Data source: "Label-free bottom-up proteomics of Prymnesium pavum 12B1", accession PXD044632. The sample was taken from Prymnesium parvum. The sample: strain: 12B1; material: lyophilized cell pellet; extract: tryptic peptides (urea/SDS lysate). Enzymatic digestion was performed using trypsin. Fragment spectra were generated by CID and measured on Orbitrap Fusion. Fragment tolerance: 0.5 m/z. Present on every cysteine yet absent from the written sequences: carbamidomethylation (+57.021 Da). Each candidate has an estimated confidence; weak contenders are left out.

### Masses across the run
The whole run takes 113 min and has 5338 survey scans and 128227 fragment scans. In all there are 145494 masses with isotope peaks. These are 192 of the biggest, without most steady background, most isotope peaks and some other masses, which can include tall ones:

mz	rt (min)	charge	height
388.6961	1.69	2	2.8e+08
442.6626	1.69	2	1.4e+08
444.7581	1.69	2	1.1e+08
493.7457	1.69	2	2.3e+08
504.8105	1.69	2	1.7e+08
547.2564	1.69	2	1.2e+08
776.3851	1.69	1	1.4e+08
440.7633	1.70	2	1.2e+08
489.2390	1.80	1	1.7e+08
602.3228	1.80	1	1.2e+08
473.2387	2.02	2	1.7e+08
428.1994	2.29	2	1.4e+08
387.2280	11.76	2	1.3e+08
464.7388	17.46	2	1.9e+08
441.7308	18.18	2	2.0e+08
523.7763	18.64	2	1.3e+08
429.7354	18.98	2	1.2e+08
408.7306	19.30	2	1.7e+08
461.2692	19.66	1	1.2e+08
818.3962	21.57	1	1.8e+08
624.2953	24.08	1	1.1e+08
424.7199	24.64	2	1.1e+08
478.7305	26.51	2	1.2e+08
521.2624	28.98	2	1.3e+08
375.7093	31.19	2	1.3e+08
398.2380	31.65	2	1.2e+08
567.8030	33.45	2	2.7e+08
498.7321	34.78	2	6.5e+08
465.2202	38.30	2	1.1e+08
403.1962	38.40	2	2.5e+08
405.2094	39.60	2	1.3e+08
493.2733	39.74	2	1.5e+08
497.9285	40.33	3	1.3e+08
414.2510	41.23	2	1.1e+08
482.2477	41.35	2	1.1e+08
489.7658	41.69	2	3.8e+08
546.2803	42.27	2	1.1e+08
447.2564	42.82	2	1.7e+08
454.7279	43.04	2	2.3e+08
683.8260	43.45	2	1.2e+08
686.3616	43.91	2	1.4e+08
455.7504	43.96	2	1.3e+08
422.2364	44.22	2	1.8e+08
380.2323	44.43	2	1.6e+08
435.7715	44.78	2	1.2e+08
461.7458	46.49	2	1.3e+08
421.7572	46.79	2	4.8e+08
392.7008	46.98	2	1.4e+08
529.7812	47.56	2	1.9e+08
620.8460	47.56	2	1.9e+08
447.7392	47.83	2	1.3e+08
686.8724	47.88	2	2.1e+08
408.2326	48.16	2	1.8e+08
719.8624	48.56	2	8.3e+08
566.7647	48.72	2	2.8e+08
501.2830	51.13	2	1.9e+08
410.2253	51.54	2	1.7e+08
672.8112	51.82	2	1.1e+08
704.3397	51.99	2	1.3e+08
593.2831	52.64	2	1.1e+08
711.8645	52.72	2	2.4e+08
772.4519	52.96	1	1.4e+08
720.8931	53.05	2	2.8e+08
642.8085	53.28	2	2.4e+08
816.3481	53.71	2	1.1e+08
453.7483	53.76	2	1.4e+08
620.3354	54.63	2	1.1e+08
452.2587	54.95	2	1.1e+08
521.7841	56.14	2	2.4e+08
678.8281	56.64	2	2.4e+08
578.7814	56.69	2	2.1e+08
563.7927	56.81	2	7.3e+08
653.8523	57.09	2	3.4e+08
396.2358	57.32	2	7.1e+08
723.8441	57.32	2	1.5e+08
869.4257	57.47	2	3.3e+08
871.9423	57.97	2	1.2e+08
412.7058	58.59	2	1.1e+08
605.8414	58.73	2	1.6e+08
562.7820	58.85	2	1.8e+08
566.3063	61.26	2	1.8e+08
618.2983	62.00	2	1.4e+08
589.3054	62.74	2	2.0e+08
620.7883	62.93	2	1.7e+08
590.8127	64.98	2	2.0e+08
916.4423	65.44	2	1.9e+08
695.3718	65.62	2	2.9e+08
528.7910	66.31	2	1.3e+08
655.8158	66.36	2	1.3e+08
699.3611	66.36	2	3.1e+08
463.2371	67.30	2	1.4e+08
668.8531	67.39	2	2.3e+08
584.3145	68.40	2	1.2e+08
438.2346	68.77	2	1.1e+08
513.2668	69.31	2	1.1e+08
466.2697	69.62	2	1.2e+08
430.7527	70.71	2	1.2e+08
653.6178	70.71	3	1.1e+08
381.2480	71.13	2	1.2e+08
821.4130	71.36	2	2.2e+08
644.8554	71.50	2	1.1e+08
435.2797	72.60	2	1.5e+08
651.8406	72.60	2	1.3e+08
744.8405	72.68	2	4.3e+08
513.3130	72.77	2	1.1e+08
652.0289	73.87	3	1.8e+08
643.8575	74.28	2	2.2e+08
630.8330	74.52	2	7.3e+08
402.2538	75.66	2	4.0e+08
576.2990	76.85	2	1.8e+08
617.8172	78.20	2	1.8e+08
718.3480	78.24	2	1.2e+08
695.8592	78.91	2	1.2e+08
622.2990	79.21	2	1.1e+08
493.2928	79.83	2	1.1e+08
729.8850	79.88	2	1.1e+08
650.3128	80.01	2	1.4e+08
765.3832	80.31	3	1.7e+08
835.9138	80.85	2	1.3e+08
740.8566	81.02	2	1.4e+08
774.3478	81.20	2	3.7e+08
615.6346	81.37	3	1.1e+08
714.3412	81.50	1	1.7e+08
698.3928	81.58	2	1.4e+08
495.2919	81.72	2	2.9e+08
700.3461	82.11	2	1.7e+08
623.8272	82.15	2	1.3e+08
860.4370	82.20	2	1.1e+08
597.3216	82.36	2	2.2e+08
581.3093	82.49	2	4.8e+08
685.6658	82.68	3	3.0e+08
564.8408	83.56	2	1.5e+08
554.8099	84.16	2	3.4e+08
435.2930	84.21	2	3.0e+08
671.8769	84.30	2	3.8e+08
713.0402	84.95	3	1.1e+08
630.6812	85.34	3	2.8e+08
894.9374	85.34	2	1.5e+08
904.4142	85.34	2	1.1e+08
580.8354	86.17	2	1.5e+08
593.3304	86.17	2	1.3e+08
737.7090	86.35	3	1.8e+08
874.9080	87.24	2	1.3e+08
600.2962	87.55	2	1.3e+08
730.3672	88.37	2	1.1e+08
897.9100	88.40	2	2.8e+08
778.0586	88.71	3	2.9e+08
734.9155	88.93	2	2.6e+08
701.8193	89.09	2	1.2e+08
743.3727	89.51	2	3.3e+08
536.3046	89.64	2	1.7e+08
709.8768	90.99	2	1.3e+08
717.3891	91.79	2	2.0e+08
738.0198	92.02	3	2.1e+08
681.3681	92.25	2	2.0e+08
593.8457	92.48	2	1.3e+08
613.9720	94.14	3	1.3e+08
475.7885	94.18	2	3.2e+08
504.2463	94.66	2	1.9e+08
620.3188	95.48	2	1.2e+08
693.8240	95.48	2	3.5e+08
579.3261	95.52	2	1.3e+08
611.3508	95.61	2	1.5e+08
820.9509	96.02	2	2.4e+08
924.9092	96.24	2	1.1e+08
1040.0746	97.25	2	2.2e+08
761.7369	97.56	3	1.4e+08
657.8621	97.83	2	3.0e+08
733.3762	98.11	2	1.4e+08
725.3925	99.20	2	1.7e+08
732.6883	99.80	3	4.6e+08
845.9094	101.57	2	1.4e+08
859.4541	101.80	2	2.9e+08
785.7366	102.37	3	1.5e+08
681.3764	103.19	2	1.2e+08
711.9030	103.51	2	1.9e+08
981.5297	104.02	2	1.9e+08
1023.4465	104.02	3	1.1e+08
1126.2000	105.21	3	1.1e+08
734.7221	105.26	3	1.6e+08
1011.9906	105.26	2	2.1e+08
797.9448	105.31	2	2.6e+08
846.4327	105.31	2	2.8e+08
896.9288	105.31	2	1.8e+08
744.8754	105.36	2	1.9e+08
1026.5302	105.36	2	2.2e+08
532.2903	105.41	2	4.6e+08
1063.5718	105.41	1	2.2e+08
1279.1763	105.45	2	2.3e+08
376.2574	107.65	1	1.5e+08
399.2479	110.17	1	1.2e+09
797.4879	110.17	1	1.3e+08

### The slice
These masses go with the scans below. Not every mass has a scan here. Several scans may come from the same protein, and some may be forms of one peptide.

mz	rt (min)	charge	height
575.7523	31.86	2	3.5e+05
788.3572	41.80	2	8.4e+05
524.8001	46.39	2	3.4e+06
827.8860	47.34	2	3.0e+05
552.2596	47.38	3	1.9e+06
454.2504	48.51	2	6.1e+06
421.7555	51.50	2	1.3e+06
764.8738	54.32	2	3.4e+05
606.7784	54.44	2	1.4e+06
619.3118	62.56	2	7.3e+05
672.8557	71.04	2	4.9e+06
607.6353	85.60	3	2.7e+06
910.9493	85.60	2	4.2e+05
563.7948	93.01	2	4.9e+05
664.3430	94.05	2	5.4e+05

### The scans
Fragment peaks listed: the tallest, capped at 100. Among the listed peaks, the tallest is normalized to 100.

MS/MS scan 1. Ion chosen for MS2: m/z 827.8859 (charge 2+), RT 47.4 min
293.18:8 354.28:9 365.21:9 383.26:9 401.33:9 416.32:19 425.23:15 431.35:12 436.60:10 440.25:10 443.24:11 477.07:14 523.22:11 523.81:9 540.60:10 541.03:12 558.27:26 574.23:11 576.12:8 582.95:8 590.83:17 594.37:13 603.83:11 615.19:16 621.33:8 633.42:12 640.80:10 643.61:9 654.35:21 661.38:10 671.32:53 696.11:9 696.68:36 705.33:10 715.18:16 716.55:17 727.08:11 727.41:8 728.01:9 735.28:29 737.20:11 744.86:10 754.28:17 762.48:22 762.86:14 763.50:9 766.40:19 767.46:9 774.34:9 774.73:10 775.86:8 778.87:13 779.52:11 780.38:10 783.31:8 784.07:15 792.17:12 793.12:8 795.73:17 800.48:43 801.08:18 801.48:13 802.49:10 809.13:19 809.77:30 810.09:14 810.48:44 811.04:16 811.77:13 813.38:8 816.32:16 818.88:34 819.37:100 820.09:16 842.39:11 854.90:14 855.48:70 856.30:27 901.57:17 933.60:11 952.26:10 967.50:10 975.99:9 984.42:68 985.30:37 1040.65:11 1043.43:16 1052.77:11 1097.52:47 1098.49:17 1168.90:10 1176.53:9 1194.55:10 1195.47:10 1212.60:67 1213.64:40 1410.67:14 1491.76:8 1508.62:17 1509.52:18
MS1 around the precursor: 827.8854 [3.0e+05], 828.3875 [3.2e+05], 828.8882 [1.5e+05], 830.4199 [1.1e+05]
Fragment matches:
425.23,b4-H2O
431.35,y4
443.24,b4
558.27,b5
594.37,y5
654.35,b6-NH3
671.32,b6
754.28,y6
800.48,b7
819.37,precursor-H2O 2+
855.48,y7
856.30,y7 isotope
901.57,b8
984.42,y8
985.30,y8 isotope
1043.43,b9-H2O
1097.52,y9
1098.49,y9 isotope
1194.55,y10-H2O
1212.60,y10
1213.64,y10 isotope
1491.76,b13-NH3
1508.62,b13
1509.52,b13 isotope
Candidates:
1) ANEKDIETCYNAVK (99%)
From: 2-isopropylmalate synthase (AB1Y20_001976, A0AB34J9P6)

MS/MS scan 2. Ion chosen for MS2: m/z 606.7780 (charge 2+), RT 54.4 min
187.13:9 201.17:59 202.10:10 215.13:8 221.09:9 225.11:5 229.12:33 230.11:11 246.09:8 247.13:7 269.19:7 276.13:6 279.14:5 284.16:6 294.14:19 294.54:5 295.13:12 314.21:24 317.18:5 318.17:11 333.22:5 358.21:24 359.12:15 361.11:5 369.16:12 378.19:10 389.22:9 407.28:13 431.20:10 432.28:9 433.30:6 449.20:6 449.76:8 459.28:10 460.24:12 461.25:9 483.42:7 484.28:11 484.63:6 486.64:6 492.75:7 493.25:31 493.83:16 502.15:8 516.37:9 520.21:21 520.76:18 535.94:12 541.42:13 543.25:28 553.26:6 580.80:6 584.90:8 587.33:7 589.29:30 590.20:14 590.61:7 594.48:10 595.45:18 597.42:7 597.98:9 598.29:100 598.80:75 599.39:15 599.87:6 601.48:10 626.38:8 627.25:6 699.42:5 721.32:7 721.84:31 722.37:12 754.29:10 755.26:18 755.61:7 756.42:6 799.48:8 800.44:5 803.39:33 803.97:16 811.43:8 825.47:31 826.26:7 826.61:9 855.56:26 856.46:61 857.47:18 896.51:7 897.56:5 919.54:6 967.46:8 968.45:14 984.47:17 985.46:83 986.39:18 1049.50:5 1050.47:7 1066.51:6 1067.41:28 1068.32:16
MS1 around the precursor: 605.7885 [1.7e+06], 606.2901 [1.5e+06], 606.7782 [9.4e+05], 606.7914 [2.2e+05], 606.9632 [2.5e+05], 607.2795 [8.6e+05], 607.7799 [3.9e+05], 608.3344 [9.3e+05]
Relative to scan 1, this peptide measures about 442.22 Da lighter. Recurring here: scan 1's y5, y6, y7 and y8. Moved by the same mass: scan 1's b6 to 229.12 (b2 here), b7 to 358.21 (b3 here), b8 to 459.28 (b4 here), b13 to 1066.51 (b9 here).
Fragment matches:
201.17,a2
229.12,b2
246.09,y2
317.18,y3
358.21,b3
431.20,y4 or a4
459.28,b4
492.75,y8 2+
594.48,y5
597.98,precursor-H2O 2+
754.29,y6
855.56,y7
896.51,b7
967.46,b8
984.47,y8
1049.50,b9-NH3
1066.51,b9
Candidates:
1) DIETCYNAVK (99%)
From: 2-isopropylmalate synthase (AB1Y20_001976, A0AB34J9P6)

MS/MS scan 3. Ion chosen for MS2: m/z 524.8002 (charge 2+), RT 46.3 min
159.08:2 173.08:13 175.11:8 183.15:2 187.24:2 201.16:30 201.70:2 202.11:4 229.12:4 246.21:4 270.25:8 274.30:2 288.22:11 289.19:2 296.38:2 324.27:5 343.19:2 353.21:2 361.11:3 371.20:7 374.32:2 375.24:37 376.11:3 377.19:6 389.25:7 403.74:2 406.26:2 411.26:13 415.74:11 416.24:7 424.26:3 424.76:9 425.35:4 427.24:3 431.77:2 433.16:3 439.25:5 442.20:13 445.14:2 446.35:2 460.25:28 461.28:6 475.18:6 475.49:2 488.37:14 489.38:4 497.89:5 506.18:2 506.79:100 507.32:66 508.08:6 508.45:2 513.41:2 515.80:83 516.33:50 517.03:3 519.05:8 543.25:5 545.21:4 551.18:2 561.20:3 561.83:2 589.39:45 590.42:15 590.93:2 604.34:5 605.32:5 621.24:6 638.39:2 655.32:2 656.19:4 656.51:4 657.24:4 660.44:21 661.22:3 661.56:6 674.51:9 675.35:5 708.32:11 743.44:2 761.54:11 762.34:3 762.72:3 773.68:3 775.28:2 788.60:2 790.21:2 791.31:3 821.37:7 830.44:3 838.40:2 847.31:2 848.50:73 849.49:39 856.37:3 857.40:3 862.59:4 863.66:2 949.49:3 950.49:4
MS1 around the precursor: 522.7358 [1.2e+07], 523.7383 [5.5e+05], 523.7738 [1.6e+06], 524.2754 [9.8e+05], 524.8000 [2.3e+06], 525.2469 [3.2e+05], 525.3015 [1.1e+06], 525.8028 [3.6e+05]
Fragment matches:
173.08,a2
175.11,y1
183.15,b2-H2O
201.16,b2
288.22,b3 or y2
371.20,b4-H2O
375.24,y3
376.11,y3 isotope
389.25,b4
415.74,y8-H2O 2+
424.76,y8 2+
442.20,b5-H2O
460.25,b5
461.28,b5 isotope
488.37,y4
489.38,y4 isotope
515.80,precursor-H2O 2+
543.25,b6-H2O
589.39,y5
590.42,y5 isotope
660.44,y6
674.51,b7
675.35,b7 isotope
761.54,y7
848.50,y8
849.49,y8 isotope
949.49,y9
Candidates:
1) VTSTATISLR (99%)
From: 2-isopropylmalate synthase (AB1Y20_001976, A0AB34J9P6)

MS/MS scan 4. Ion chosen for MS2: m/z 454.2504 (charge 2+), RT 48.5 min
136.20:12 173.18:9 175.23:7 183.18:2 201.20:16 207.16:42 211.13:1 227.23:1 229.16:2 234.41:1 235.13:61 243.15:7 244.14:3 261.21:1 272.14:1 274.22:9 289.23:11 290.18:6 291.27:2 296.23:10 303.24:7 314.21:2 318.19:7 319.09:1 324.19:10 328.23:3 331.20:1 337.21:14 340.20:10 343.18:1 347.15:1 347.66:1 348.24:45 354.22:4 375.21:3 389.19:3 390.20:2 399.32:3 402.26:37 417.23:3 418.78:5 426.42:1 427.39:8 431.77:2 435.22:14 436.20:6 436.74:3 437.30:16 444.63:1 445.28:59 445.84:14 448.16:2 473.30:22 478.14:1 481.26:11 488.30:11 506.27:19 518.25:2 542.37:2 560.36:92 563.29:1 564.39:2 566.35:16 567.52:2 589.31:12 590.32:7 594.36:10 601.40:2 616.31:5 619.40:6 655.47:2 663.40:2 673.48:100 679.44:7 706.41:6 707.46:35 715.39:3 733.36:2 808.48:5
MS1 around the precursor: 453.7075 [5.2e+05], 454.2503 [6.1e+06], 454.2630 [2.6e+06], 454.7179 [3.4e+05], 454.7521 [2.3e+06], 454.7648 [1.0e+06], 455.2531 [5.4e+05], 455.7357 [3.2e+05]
Fragment matches:
136.20,Imm-Y
175.23,y1
207.16,a2
235.13,b2
289.23,y2
337.21,y6 2+
348.24,b3
402.26,y3
417.23,b4-H2O
418.78,y7 2+
435.22,b4
445.28,precursor-H2O 2+
473.30,y4
488.30,b5-H2O
506.27,b5
560.36,y5
619.40,b6
673.48,y6
715.39,b7-H2O
733.36,b7
Candidates:
1) AYLSAINR (99%)
From: 2-isopropylmalate synthase (AB1Y20_001976, A0AB34J9P6)

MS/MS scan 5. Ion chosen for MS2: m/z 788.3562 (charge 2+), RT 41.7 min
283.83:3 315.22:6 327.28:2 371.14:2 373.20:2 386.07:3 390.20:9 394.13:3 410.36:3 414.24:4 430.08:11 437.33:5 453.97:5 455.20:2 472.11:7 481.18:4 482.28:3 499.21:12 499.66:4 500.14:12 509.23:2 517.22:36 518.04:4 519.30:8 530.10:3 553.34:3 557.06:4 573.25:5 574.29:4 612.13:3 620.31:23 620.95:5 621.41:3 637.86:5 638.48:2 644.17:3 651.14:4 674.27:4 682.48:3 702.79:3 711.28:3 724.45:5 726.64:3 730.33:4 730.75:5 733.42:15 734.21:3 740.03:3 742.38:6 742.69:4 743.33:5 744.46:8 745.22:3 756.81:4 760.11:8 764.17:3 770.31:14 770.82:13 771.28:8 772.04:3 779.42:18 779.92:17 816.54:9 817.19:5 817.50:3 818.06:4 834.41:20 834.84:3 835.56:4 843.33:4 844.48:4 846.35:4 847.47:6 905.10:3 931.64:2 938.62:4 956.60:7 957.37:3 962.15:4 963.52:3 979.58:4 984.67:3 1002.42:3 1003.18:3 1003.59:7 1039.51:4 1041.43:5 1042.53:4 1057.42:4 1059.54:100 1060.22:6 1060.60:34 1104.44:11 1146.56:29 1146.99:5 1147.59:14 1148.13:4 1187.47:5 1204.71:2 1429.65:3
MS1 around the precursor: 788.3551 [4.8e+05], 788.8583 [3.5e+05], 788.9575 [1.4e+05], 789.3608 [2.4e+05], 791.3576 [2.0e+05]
Fragment matches:
373.20,y3-NH3
390.20,y3
430.08,b4
499.21,b5-H2O
500.14,b5-NH3
517.22,b5
518.04,b5 isotope
519.30,y4
620.31,y5
733.42,y6
742.38,b8
779.42,precursor-H2O 2+
834.41,y7
843.33,b9
1039.51,b11-H2O
1057.42,b11
1059.54,y10
1146.56,y11
1429.65,b14
Candidates:
1) DGEQSPGATLTENEK (99%)
From: 2-isopropylmalate synthase (AB1Y20_001976, A0AB34J9P6)

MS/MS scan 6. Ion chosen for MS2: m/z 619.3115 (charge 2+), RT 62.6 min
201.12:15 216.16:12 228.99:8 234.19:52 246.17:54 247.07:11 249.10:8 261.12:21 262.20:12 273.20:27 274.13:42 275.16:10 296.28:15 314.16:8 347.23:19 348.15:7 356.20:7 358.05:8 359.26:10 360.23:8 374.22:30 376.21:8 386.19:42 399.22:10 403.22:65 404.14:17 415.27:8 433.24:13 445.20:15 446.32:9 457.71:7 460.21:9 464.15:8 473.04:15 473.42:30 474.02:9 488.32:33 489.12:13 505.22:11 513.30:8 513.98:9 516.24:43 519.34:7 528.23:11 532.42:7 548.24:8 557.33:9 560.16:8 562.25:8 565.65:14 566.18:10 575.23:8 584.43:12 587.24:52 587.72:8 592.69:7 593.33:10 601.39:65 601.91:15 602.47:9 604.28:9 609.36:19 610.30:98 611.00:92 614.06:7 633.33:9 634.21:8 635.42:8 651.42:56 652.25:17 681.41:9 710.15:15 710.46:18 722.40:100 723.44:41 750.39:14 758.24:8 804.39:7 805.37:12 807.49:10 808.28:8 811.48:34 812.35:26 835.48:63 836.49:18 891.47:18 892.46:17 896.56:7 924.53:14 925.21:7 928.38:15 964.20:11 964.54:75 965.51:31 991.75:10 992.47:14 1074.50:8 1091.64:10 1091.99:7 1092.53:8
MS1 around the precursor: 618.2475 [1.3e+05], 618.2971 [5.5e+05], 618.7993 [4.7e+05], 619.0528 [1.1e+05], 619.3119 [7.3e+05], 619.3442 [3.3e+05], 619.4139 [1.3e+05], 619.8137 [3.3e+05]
Fragment matches:
246.17,y2 or a2
274.13,b2
356.20,y3-H2O
374.22,y3
403.22,b3
404.14,b3 isotope
488.32,y4
516.24,b4
587.24,b5
610.30,precursor-H2O 2+
651.42,y5
652.25,y5 isotope
722.40,y6
723.44,y6 isotope
750.39,b6
835.48,y7
836.49,y7 isotope
964.54,y8
965.51,y8 isotope
992.47,b8
1074.50,b9-NH3
1091.64,b9
Candidates:
1) CLEIAYNQVK (99%)
From: 2-isopropylmalate synthase (AB1Y20_001976, A0AB34J9P6)

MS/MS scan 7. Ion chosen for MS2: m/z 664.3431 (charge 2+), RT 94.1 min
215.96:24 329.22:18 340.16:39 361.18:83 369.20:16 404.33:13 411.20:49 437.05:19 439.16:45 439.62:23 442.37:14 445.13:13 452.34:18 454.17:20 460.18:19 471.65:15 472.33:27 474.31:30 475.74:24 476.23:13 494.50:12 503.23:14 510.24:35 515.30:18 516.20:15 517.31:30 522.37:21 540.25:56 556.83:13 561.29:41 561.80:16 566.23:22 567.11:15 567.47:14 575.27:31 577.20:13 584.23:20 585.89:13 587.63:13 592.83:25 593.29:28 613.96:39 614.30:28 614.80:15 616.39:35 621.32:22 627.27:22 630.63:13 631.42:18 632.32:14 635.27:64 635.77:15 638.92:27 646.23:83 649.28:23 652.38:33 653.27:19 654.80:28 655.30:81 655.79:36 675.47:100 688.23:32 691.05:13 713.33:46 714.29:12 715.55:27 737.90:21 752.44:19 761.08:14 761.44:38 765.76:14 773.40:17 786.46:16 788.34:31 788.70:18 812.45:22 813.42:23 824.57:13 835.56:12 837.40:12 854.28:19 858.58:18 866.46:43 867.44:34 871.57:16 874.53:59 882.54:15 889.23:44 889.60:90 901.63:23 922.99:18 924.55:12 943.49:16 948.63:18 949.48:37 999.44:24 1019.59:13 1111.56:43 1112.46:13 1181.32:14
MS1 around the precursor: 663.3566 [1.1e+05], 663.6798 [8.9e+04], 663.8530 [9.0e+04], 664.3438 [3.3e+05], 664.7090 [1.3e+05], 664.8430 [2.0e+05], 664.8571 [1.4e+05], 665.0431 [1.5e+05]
Fragment matches:
340.16,b3
361.18,y3
411.20,a4
439.16,b4
474.31,y4
540.25,b5
561.29,y5
655.30,precursor-H2O 2+
675.47,y6
788.34,y7
837.40,b8-NH3
889.60,y8
949.48,b9-H2O
Candidates:
1) (pyro)-QVEVTLNSLGER (99%)
From: 2-isopropylmalate synthase (AB1Y20_001976, A0AB34J9P6)

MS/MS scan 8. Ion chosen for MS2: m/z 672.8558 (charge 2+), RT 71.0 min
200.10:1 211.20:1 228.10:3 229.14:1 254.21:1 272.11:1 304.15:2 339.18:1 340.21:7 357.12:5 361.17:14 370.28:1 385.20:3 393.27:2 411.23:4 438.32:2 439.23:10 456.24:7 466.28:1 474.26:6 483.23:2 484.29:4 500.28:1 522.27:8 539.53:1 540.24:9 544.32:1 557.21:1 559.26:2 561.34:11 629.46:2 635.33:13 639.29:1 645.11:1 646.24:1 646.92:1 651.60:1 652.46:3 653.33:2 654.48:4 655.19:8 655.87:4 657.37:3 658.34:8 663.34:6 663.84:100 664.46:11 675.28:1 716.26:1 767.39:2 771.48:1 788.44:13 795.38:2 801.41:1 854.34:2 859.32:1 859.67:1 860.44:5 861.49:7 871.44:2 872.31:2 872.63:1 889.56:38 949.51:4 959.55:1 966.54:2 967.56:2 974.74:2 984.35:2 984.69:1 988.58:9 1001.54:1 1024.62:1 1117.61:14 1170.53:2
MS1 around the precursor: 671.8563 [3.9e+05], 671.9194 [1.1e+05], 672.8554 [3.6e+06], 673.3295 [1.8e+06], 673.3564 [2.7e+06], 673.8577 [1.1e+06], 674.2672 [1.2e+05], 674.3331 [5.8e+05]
Against scan 7, this peptide measures about 17.03 Da heavier. Recurring here: scan 7's y3, y4, y5, y7 and y8. Moved by the same mass: scan 7's b3 to 357.12.
Fragment matches:
228.10,b2
304.15,y2
340.21,b3-NH3
357.12,b3
361.17,y3
438.32,b4-H2O
439.23,b4-NH3
474.26,y4
540.24,b5-NH3
561.34,y5
652.46,b6-H2O
657.37,y6-H2O
658.34,y6-NH3
663.84,precursor-H2O 2+
767.39,b7-NH3
788.44,y7
854.34,b8-NH3
889.56,y8
988.58,y9
1117.61,y10
Candidates:
1) QVEVTLNSLGER (99%)
From: 2-isopropylmalate synthase (AB1Y20_001976, A0AB34J9P6)

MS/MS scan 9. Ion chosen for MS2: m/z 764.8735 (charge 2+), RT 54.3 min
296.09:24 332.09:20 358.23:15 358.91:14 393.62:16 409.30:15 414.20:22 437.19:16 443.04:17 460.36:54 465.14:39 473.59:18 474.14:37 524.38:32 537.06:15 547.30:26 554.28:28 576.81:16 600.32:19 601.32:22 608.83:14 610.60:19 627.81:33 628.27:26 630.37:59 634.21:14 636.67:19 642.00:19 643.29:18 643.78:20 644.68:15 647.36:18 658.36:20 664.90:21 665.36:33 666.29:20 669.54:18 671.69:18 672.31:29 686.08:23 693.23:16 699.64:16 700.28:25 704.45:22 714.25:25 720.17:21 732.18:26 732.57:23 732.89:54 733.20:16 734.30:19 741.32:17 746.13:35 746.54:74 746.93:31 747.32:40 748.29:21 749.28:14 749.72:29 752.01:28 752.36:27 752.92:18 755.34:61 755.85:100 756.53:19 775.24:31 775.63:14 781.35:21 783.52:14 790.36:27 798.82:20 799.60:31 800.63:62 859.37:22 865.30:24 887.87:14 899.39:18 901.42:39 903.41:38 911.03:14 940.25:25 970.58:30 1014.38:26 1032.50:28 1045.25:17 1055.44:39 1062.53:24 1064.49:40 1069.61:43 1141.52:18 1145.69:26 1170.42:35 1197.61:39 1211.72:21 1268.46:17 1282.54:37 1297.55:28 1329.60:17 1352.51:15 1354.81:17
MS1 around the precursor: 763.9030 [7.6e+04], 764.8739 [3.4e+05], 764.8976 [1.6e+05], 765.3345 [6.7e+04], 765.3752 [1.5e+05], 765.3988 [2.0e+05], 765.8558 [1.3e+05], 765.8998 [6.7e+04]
Fragment matches:
332.09,y3
437.19,a4
460.36,y4
465.14,b4
600.32,a5
628.27,b5
630.37,y6
642.00,y12 2+
755.85,precursor-H2O 2+
800.63,y8
899.39,b8
901.42,y9
970.58,b9
1064.49,y10
1069.61,b10
1197.61,b11
1211.72,y11
1268.46,b12
1282.54,y12
Candidates:
1) M(ox)VAM(ox)YTGIAVQANK (99%)
From: 2-isopropylmalate synthase (AB1Y20_001976, A0AB34J9P6)

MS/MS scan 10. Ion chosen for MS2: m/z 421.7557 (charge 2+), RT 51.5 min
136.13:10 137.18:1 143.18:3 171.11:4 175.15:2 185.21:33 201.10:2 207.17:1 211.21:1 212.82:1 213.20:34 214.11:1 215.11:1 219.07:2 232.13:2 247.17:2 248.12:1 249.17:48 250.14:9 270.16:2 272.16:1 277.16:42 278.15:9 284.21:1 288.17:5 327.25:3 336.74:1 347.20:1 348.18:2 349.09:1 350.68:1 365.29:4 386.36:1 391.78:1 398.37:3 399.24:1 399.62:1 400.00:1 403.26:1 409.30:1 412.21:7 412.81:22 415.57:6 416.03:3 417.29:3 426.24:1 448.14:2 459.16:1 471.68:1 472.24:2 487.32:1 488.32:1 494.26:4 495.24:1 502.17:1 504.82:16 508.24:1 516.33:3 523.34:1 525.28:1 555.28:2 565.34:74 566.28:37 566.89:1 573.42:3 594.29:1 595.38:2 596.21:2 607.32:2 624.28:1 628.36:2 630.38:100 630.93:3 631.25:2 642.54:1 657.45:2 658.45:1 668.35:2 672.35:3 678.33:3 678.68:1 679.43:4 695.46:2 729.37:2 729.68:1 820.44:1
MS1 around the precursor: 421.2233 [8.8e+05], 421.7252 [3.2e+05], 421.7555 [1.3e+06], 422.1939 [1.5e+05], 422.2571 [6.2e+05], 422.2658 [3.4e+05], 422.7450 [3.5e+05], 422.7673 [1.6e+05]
Fragment matches:
175.15,y1
185.21,a2
213.20,b2
288.17,y2
327.25,b4
365.29,y7 2+
398.37,a5
412.81,precursor-H2O 2+
417.29,y3
516.33,y4
573.42,y5
630.38,y6
729.37,y7
Candidates:
1) LVGGVELR (99%)
From: EF-hand domain-containing protein (AB1Y20_019805, A0AB34JS15)

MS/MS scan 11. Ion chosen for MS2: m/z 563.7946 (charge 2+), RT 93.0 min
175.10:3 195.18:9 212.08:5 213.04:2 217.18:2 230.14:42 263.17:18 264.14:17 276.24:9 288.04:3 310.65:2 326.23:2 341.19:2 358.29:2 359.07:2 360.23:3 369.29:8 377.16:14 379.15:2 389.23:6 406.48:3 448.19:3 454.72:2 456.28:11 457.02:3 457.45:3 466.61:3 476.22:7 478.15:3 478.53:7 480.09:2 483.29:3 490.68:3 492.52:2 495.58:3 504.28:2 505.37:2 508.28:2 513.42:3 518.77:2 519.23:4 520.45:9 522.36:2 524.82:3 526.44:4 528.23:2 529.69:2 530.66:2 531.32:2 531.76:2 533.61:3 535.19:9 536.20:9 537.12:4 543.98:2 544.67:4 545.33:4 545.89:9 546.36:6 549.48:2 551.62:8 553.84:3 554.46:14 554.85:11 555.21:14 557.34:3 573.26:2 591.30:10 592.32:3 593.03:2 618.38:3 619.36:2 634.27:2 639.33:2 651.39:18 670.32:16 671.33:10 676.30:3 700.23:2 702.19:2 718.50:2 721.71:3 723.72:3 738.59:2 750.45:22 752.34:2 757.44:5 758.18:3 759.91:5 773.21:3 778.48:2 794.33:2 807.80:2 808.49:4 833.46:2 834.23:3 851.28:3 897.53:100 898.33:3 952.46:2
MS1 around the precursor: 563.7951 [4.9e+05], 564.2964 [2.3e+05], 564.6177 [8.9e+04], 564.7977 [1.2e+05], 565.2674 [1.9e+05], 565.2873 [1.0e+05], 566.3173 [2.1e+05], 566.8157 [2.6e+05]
Fragment matches:
175.10,y1
212.08,b2-H2O
230.14,b2
276.24,y2
360.23,b3-NH3
377.16,b3
389.23,y3
476.22,b4
554.85,precursor-H2O 2+
591.30,b5
592.32,b5 isotope
651.39,y5
750.45,y6
897.53,y7
952.46,b8
Candidates:
1) TQFVDFLTR (99%)
From: Calcineurin-like phosphoesterase domain-containing protein (AB1Y20_015091, A0AB34JZD4)

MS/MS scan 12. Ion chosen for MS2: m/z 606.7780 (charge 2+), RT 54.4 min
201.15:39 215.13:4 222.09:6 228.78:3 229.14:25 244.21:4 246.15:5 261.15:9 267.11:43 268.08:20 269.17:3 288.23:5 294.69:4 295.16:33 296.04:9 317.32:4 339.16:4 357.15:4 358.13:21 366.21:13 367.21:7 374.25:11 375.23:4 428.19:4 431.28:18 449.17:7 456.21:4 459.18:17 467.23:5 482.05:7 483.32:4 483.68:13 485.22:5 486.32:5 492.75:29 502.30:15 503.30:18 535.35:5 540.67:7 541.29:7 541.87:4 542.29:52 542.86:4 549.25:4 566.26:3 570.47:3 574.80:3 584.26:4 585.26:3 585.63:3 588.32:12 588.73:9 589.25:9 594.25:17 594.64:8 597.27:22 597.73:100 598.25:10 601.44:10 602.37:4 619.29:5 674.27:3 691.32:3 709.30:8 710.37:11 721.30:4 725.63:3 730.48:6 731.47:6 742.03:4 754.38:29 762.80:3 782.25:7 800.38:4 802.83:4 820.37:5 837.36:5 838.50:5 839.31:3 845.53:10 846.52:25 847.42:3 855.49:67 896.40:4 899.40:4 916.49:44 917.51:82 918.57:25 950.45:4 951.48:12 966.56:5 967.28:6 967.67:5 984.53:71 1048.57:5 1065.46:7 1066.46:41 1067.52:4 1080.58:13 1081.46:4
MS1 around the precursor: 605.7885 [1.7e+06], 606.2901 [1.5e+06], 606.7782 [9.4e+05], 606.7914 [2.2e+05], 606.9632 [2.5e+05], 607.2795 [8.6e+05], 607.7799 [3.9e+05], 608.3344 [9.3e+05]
Same precursor as scan 2 and at about the same time. The peaks in common include scan 2's b9, y2, y3, y5, y6, y7, y8 and y8 2+.
Fragment matches:
201.15,a2
229.14,b2
246.15,y2
317.32,y3
358.13,b3
431.28,y4
459.18,b4
492.75,y8 2+
594.25,y5
597.73,precursor-H2O 2+
619.29,b5
754.38,y6
782.25,b6
837.36,y7-H2O
855.49,y7
896.40,b7
950.45,b8-NH3
984.53,y8
1066.46,b9
1067.52,b9 isotope
1080.58,y9-NH3
1081.46,y9-NH3 isotope
Candidates:
1) DIETCYNAVK (99%)
From: 2-isopropylmalate synthase (AB1Y20_001976, A0AB34J9P6)

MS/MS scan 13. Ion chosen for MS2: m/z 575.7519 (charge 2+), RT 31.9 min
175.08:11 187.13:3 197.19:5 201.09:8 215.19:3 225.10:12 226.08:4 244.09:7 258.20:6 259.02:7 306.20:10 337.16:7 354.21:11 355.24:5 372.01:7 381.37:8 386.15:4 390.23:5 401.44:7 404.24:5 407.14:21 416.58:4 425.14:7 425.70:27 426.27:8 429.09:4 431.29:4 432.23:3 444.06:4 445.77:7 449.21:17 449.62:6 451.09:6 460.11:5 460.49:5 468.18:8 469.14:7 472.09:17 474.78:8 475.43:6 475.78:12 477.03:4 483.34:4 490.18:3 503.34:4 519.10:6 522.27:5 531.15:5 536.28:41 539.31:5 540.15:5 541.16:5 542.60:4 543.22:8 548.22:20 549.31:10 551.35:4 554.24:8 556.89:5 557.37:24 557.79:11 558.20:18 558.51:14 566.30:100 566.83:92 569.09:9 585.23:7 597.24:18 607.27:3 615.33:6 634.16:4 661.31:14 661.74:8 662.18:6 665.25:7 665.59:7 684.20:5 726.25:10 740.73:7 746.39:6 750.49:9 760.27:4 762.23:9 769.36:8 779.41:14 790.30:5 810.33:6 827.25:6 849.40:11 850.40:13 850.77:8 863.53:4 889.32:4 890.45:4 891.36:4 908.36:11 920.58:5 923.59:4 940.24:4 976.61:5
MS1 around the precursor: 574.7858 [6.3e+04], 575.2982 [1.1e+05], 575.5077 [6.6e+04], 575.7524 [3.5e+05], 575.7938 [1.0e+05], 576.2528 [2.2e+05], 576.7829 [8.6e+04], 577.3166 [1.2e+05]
Fragment matches:
175.08,y1
215.19,a2
225.10,b2-H2O
306.20,y2
354.21,b3-H2O
381.37,y6-H2O 2+
407.14,y3
468.18,b4-H2O
536.28,y4
566.30,precursor-H2O 2+
597.24,b5-H2O
615.33,b5
665.25,y5
726.25,b6-H2O
779.41,y6
890.45,y7-H2O
908.36,y7
Candidates:
1) ELENEETMR (99%)
From: Calcineurin-like phosphoesterase domain-containing protein (AB1Y20_015091, A0AB34JZD4)

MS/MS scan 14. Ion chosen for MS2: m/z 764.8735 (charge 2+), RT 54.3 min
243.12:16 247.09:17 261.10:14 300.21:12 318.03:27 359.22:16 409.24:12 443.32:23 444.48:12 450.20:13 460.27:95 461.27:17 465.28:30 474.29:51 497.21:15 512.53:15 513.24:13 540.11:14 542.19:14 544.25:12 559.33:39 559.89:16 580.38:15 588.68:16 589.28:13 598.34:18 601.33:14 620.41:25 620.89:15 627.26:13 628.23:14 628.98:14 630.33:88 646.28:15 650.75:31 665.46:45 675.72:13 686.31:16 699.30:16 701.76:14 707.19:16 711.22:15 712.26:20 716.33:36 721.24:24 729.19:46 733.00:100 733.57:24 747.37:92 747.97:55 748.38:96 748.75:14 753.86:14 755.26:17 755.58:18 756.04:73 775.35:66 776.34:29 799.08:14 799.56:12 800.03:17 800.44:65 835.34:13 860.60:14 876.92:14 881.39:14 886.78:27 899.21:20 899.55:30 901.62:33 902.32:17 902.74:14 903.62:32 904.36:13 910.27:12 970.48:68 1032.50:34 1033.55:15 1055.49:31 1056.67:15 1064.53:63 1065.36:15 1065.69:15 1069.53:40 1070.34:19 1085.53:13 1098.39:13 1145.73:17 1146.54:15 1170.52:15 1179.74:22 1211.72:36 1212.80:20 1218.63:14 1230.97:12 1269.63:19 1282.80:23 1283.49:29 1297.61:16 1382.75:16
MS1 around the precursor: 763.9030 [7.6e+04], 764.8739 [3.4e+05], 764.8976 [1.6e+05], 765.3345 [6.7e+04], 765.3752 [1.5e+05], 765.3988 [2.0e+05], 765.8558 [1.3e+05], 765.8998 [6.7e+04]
The same precursor as scan 9 and at about the same time. Recurring here: that scan's b10, y4, y6, y8, y9, y10, y11 and y12.
Fragment matches:
243.12,y2-H2O
247.09,b2
261.10,y2
300.21,b3-H2O
318.03,b3
460.27,y4
461.27,y4 isotope
465.28,b4
559.33,y5
628.23,b5
630.33,y6
711.22,b6-H2O
729.19,b6
756.04,precursor-H2O 2+
800.44,y8
881.39,b8-H2O
899.55,b8
901.62,y9
970.48,b9
1064.53,y10
1065.36,y10 isotope
1069.53,b10
1070.34,b10 isotope
1211.72,y11
1212.80,y11 isotope
1282.80,y12
1382.75,b13
Candidates:
1) M(ox)VAM(ox)YTGIAVQANK (99%)
From: 2-isopropylmalate synthase (AB1Y20_001976, A0AB34J9P6)

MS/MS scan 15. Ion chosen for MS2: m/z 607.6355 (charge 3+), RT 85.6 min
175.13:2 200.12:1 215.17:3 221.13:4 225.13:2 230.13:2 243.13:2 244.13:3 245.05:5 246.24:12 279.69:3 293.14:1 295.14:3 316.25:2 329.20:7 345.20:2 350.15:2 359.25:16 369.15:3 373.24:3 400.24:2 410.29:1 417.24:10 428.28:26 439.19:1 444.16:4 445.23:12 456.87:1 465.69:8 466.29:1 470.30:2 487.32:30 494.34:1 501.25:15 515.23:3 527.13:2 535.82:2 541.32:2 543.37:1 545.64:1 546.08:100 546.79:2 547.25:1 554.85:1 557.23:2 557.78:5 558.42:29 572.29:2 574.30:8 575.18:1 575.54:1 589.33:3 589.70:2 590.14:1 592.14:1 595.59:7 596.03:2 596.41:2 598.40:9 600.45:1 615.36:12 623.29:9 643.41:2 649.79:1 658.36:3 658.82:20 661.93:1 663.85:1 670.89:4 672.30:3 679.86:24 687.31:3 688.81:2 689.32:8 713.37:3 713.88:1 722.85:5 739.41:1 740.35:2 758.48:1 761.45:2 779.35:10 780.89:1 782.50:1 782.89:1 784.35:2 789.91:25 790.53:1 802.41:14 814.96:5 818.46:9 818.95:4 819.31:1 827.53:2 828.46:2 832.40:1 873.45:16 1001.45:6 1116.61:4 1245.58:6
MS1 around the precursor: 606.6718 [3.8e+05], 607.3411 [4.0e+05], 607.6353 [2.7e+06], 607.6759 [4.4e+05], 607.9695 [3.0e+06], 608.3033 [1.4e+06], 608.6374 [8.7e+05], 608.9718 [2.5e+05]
Fragment matches:
215.17,a2
225.13,b2-H2O
243.13,b2
244.13,y4 2+
246.24,y2
279.69,y5 2+
359.25,y3
445.23,b4-H2O
465.69,y8 2+
470.30,y4-NH3
487.32,y4
501.25,y9 2+ or b9-H2O 2+
557.78,y10 2+
558.42,y5
574.30,b5-H2O
575.18,b5-H2O isotope
615.36,y11 2+
623.29,b11-H2O 2+
658.82,b12-H2O 2+
670.89,y12-H2O 2+
679.86,y12 2+
687.31,y6
689.32,b6-H2O
722.85,b13-H2O 2+
761.45,y13 2+
779.35,b14-H2O 2+
789.91,y14 2+
802.41,y7
814.96,b15-H2O 2+
873.45,b8-H2O
1116.61,b10-H2O
1245.58,b11-H2O
Candidates:
1) ELGYEDIAKDEAQLAR (99%)
From: 2-isopropylmalate synthase (AB1Y20_001976, A0AB34J9P6)

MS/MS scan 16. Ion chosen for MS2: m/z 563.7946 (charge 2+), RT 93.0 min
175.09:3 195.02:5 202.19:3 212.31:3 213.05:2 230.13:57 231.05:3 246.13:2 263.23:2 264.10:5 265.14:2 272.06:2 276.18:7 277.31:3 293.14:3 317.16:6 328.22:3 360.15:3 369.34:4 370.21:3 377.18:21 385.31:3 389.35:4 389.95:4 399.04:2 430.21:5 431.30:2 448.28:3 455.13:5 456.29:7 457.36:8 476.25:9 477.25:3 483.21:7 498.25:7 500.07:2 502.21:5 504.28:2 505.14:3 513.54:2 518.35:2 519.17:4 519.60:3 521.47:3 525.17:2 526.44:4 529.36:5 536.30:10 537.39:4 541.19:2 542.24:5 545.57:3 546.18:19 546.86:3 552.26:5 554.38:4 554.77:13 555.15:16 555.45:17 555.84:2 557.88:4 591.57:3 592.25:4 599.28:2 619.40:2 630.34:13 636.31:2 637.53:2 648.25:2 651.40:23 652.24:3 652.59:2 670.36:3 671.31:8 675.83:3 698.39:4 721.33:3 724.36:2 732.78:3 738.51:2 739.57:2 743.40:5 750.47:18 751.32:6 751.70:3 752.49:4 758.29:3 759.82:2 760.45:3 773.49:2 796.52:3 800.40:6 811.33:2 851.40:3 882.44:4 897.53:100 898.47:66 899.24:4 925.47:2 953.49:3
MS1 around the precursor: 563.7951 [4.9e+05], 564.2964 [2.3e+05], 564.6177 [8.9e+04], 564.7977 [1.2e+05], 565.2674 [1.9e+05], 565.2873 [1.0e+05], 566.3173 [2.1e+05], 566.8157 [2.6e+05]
The same precursor as scan 11 and at about the same time. Shared peaks include scan 11's b3, b4, y1, y2, y3, y5, y6 and y7.
Fragment matches:
175.09,y1
202.19,a2
213.05,b2-NH3
230.13,b2
276.18,y2
360.15,b3-NH3
377.18,b3
389.35,y3
476.25,b4
477.25,b4 isotope
518.35,y4-H2O
536.30,y4
537.39,y4 isotope
554.77,precursor-H2O 2+
651.40,y5
652.24,y5 isotope
721.33,b6-NH3
750.47,y6
751.32,y6 isotope
851.40,b7
897.53,y7
898.47,y7 isotope
Candidates:
1) TQFVDFLTR (99%)
From: Calcineurin-like phosphoesterase domain-containing protein (AB1Y20_015091, A0AB34JZD4)

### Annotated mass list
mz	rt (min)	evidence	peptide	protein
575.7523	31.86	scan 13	ELENEETMR	Calcineurin-like phosphoesterase domain-containing protein (A0AB34JZD4)
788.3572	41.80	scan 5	DGEQSPGATLTENEK	2-isopropylmalate synthase (A0AB34J9P6)
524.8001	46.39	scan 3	VTSTATISLR	2-isopropylmalate synthase (A0AB34J9P6)
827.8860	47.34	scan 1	ANEKDIETCYNAVK	2-isopropylmalate synthase (A0AB34J9P6)
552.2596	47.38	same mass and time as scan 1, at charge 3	ANEKDIETCYNAVK	2-isopropylmalate synthase (A0AB34J9P6)
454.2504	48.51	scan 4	AYLSAINR	2-isopropylmalate synthase (A0AB34J9P6)
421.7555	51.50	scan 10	LVGGVELR	EF-hand domain-containing protein (A0AB34JS15)
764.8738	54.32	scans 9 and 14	M(ox)VAM(ox)YTGIAVQANK	2-isopropylmalate synthase (A0AB34J9P6)
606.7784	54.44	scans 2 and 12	DIETCYNAVK	2-isopropylmalate synthase (A0AB34J9P6)
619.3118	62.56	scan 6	CLEIAYNQVK	2-isopropylmalate synthase (A0AB34J9P6)
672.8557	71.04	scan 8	QVEVTLNSLGER	2-isopropylmalate synthase (A0AB34J9P6)
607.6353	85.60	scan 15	ELGYEDIAKDEAQLAR	2-isopropylmalate synthase (A0AB34J9P6)
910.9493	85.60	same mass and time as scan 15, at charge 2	ELGYEDIAKDEAQLAR	2-isopropylmalate synthase (A0AB34J9P6)
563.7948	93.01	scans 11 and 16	TQFVDFLTR	Calcineurin-like phosphoesterase domain-containing protein (A0AB34JZD4)
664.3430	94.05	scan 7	(pyro)-QVEVTLNSLGER	2-isopropylmalate synthase (A0AB34J9P6)

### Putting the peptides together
- Scans 1, 2, 3, 4, 5, 6, 7, 8, 9, 12, 14 and 15: 9 peptides of 2-isopropylmalate synthase (AB1Y20_001976, A0AB34J9P6). These scans cover residues 535-549, 607-620, 649-658, 756-767, 804-817, 879-894, 948-957 and 1073-1080 of its 1088 residues.
- Scans 11, 13 and 16: 2 peptides of Calcineurin-like phosphoesterase domain-containing protein (AB1Y20_015091, A0AB34JZD4). These scans cover residues 731-748 of its 813 residues.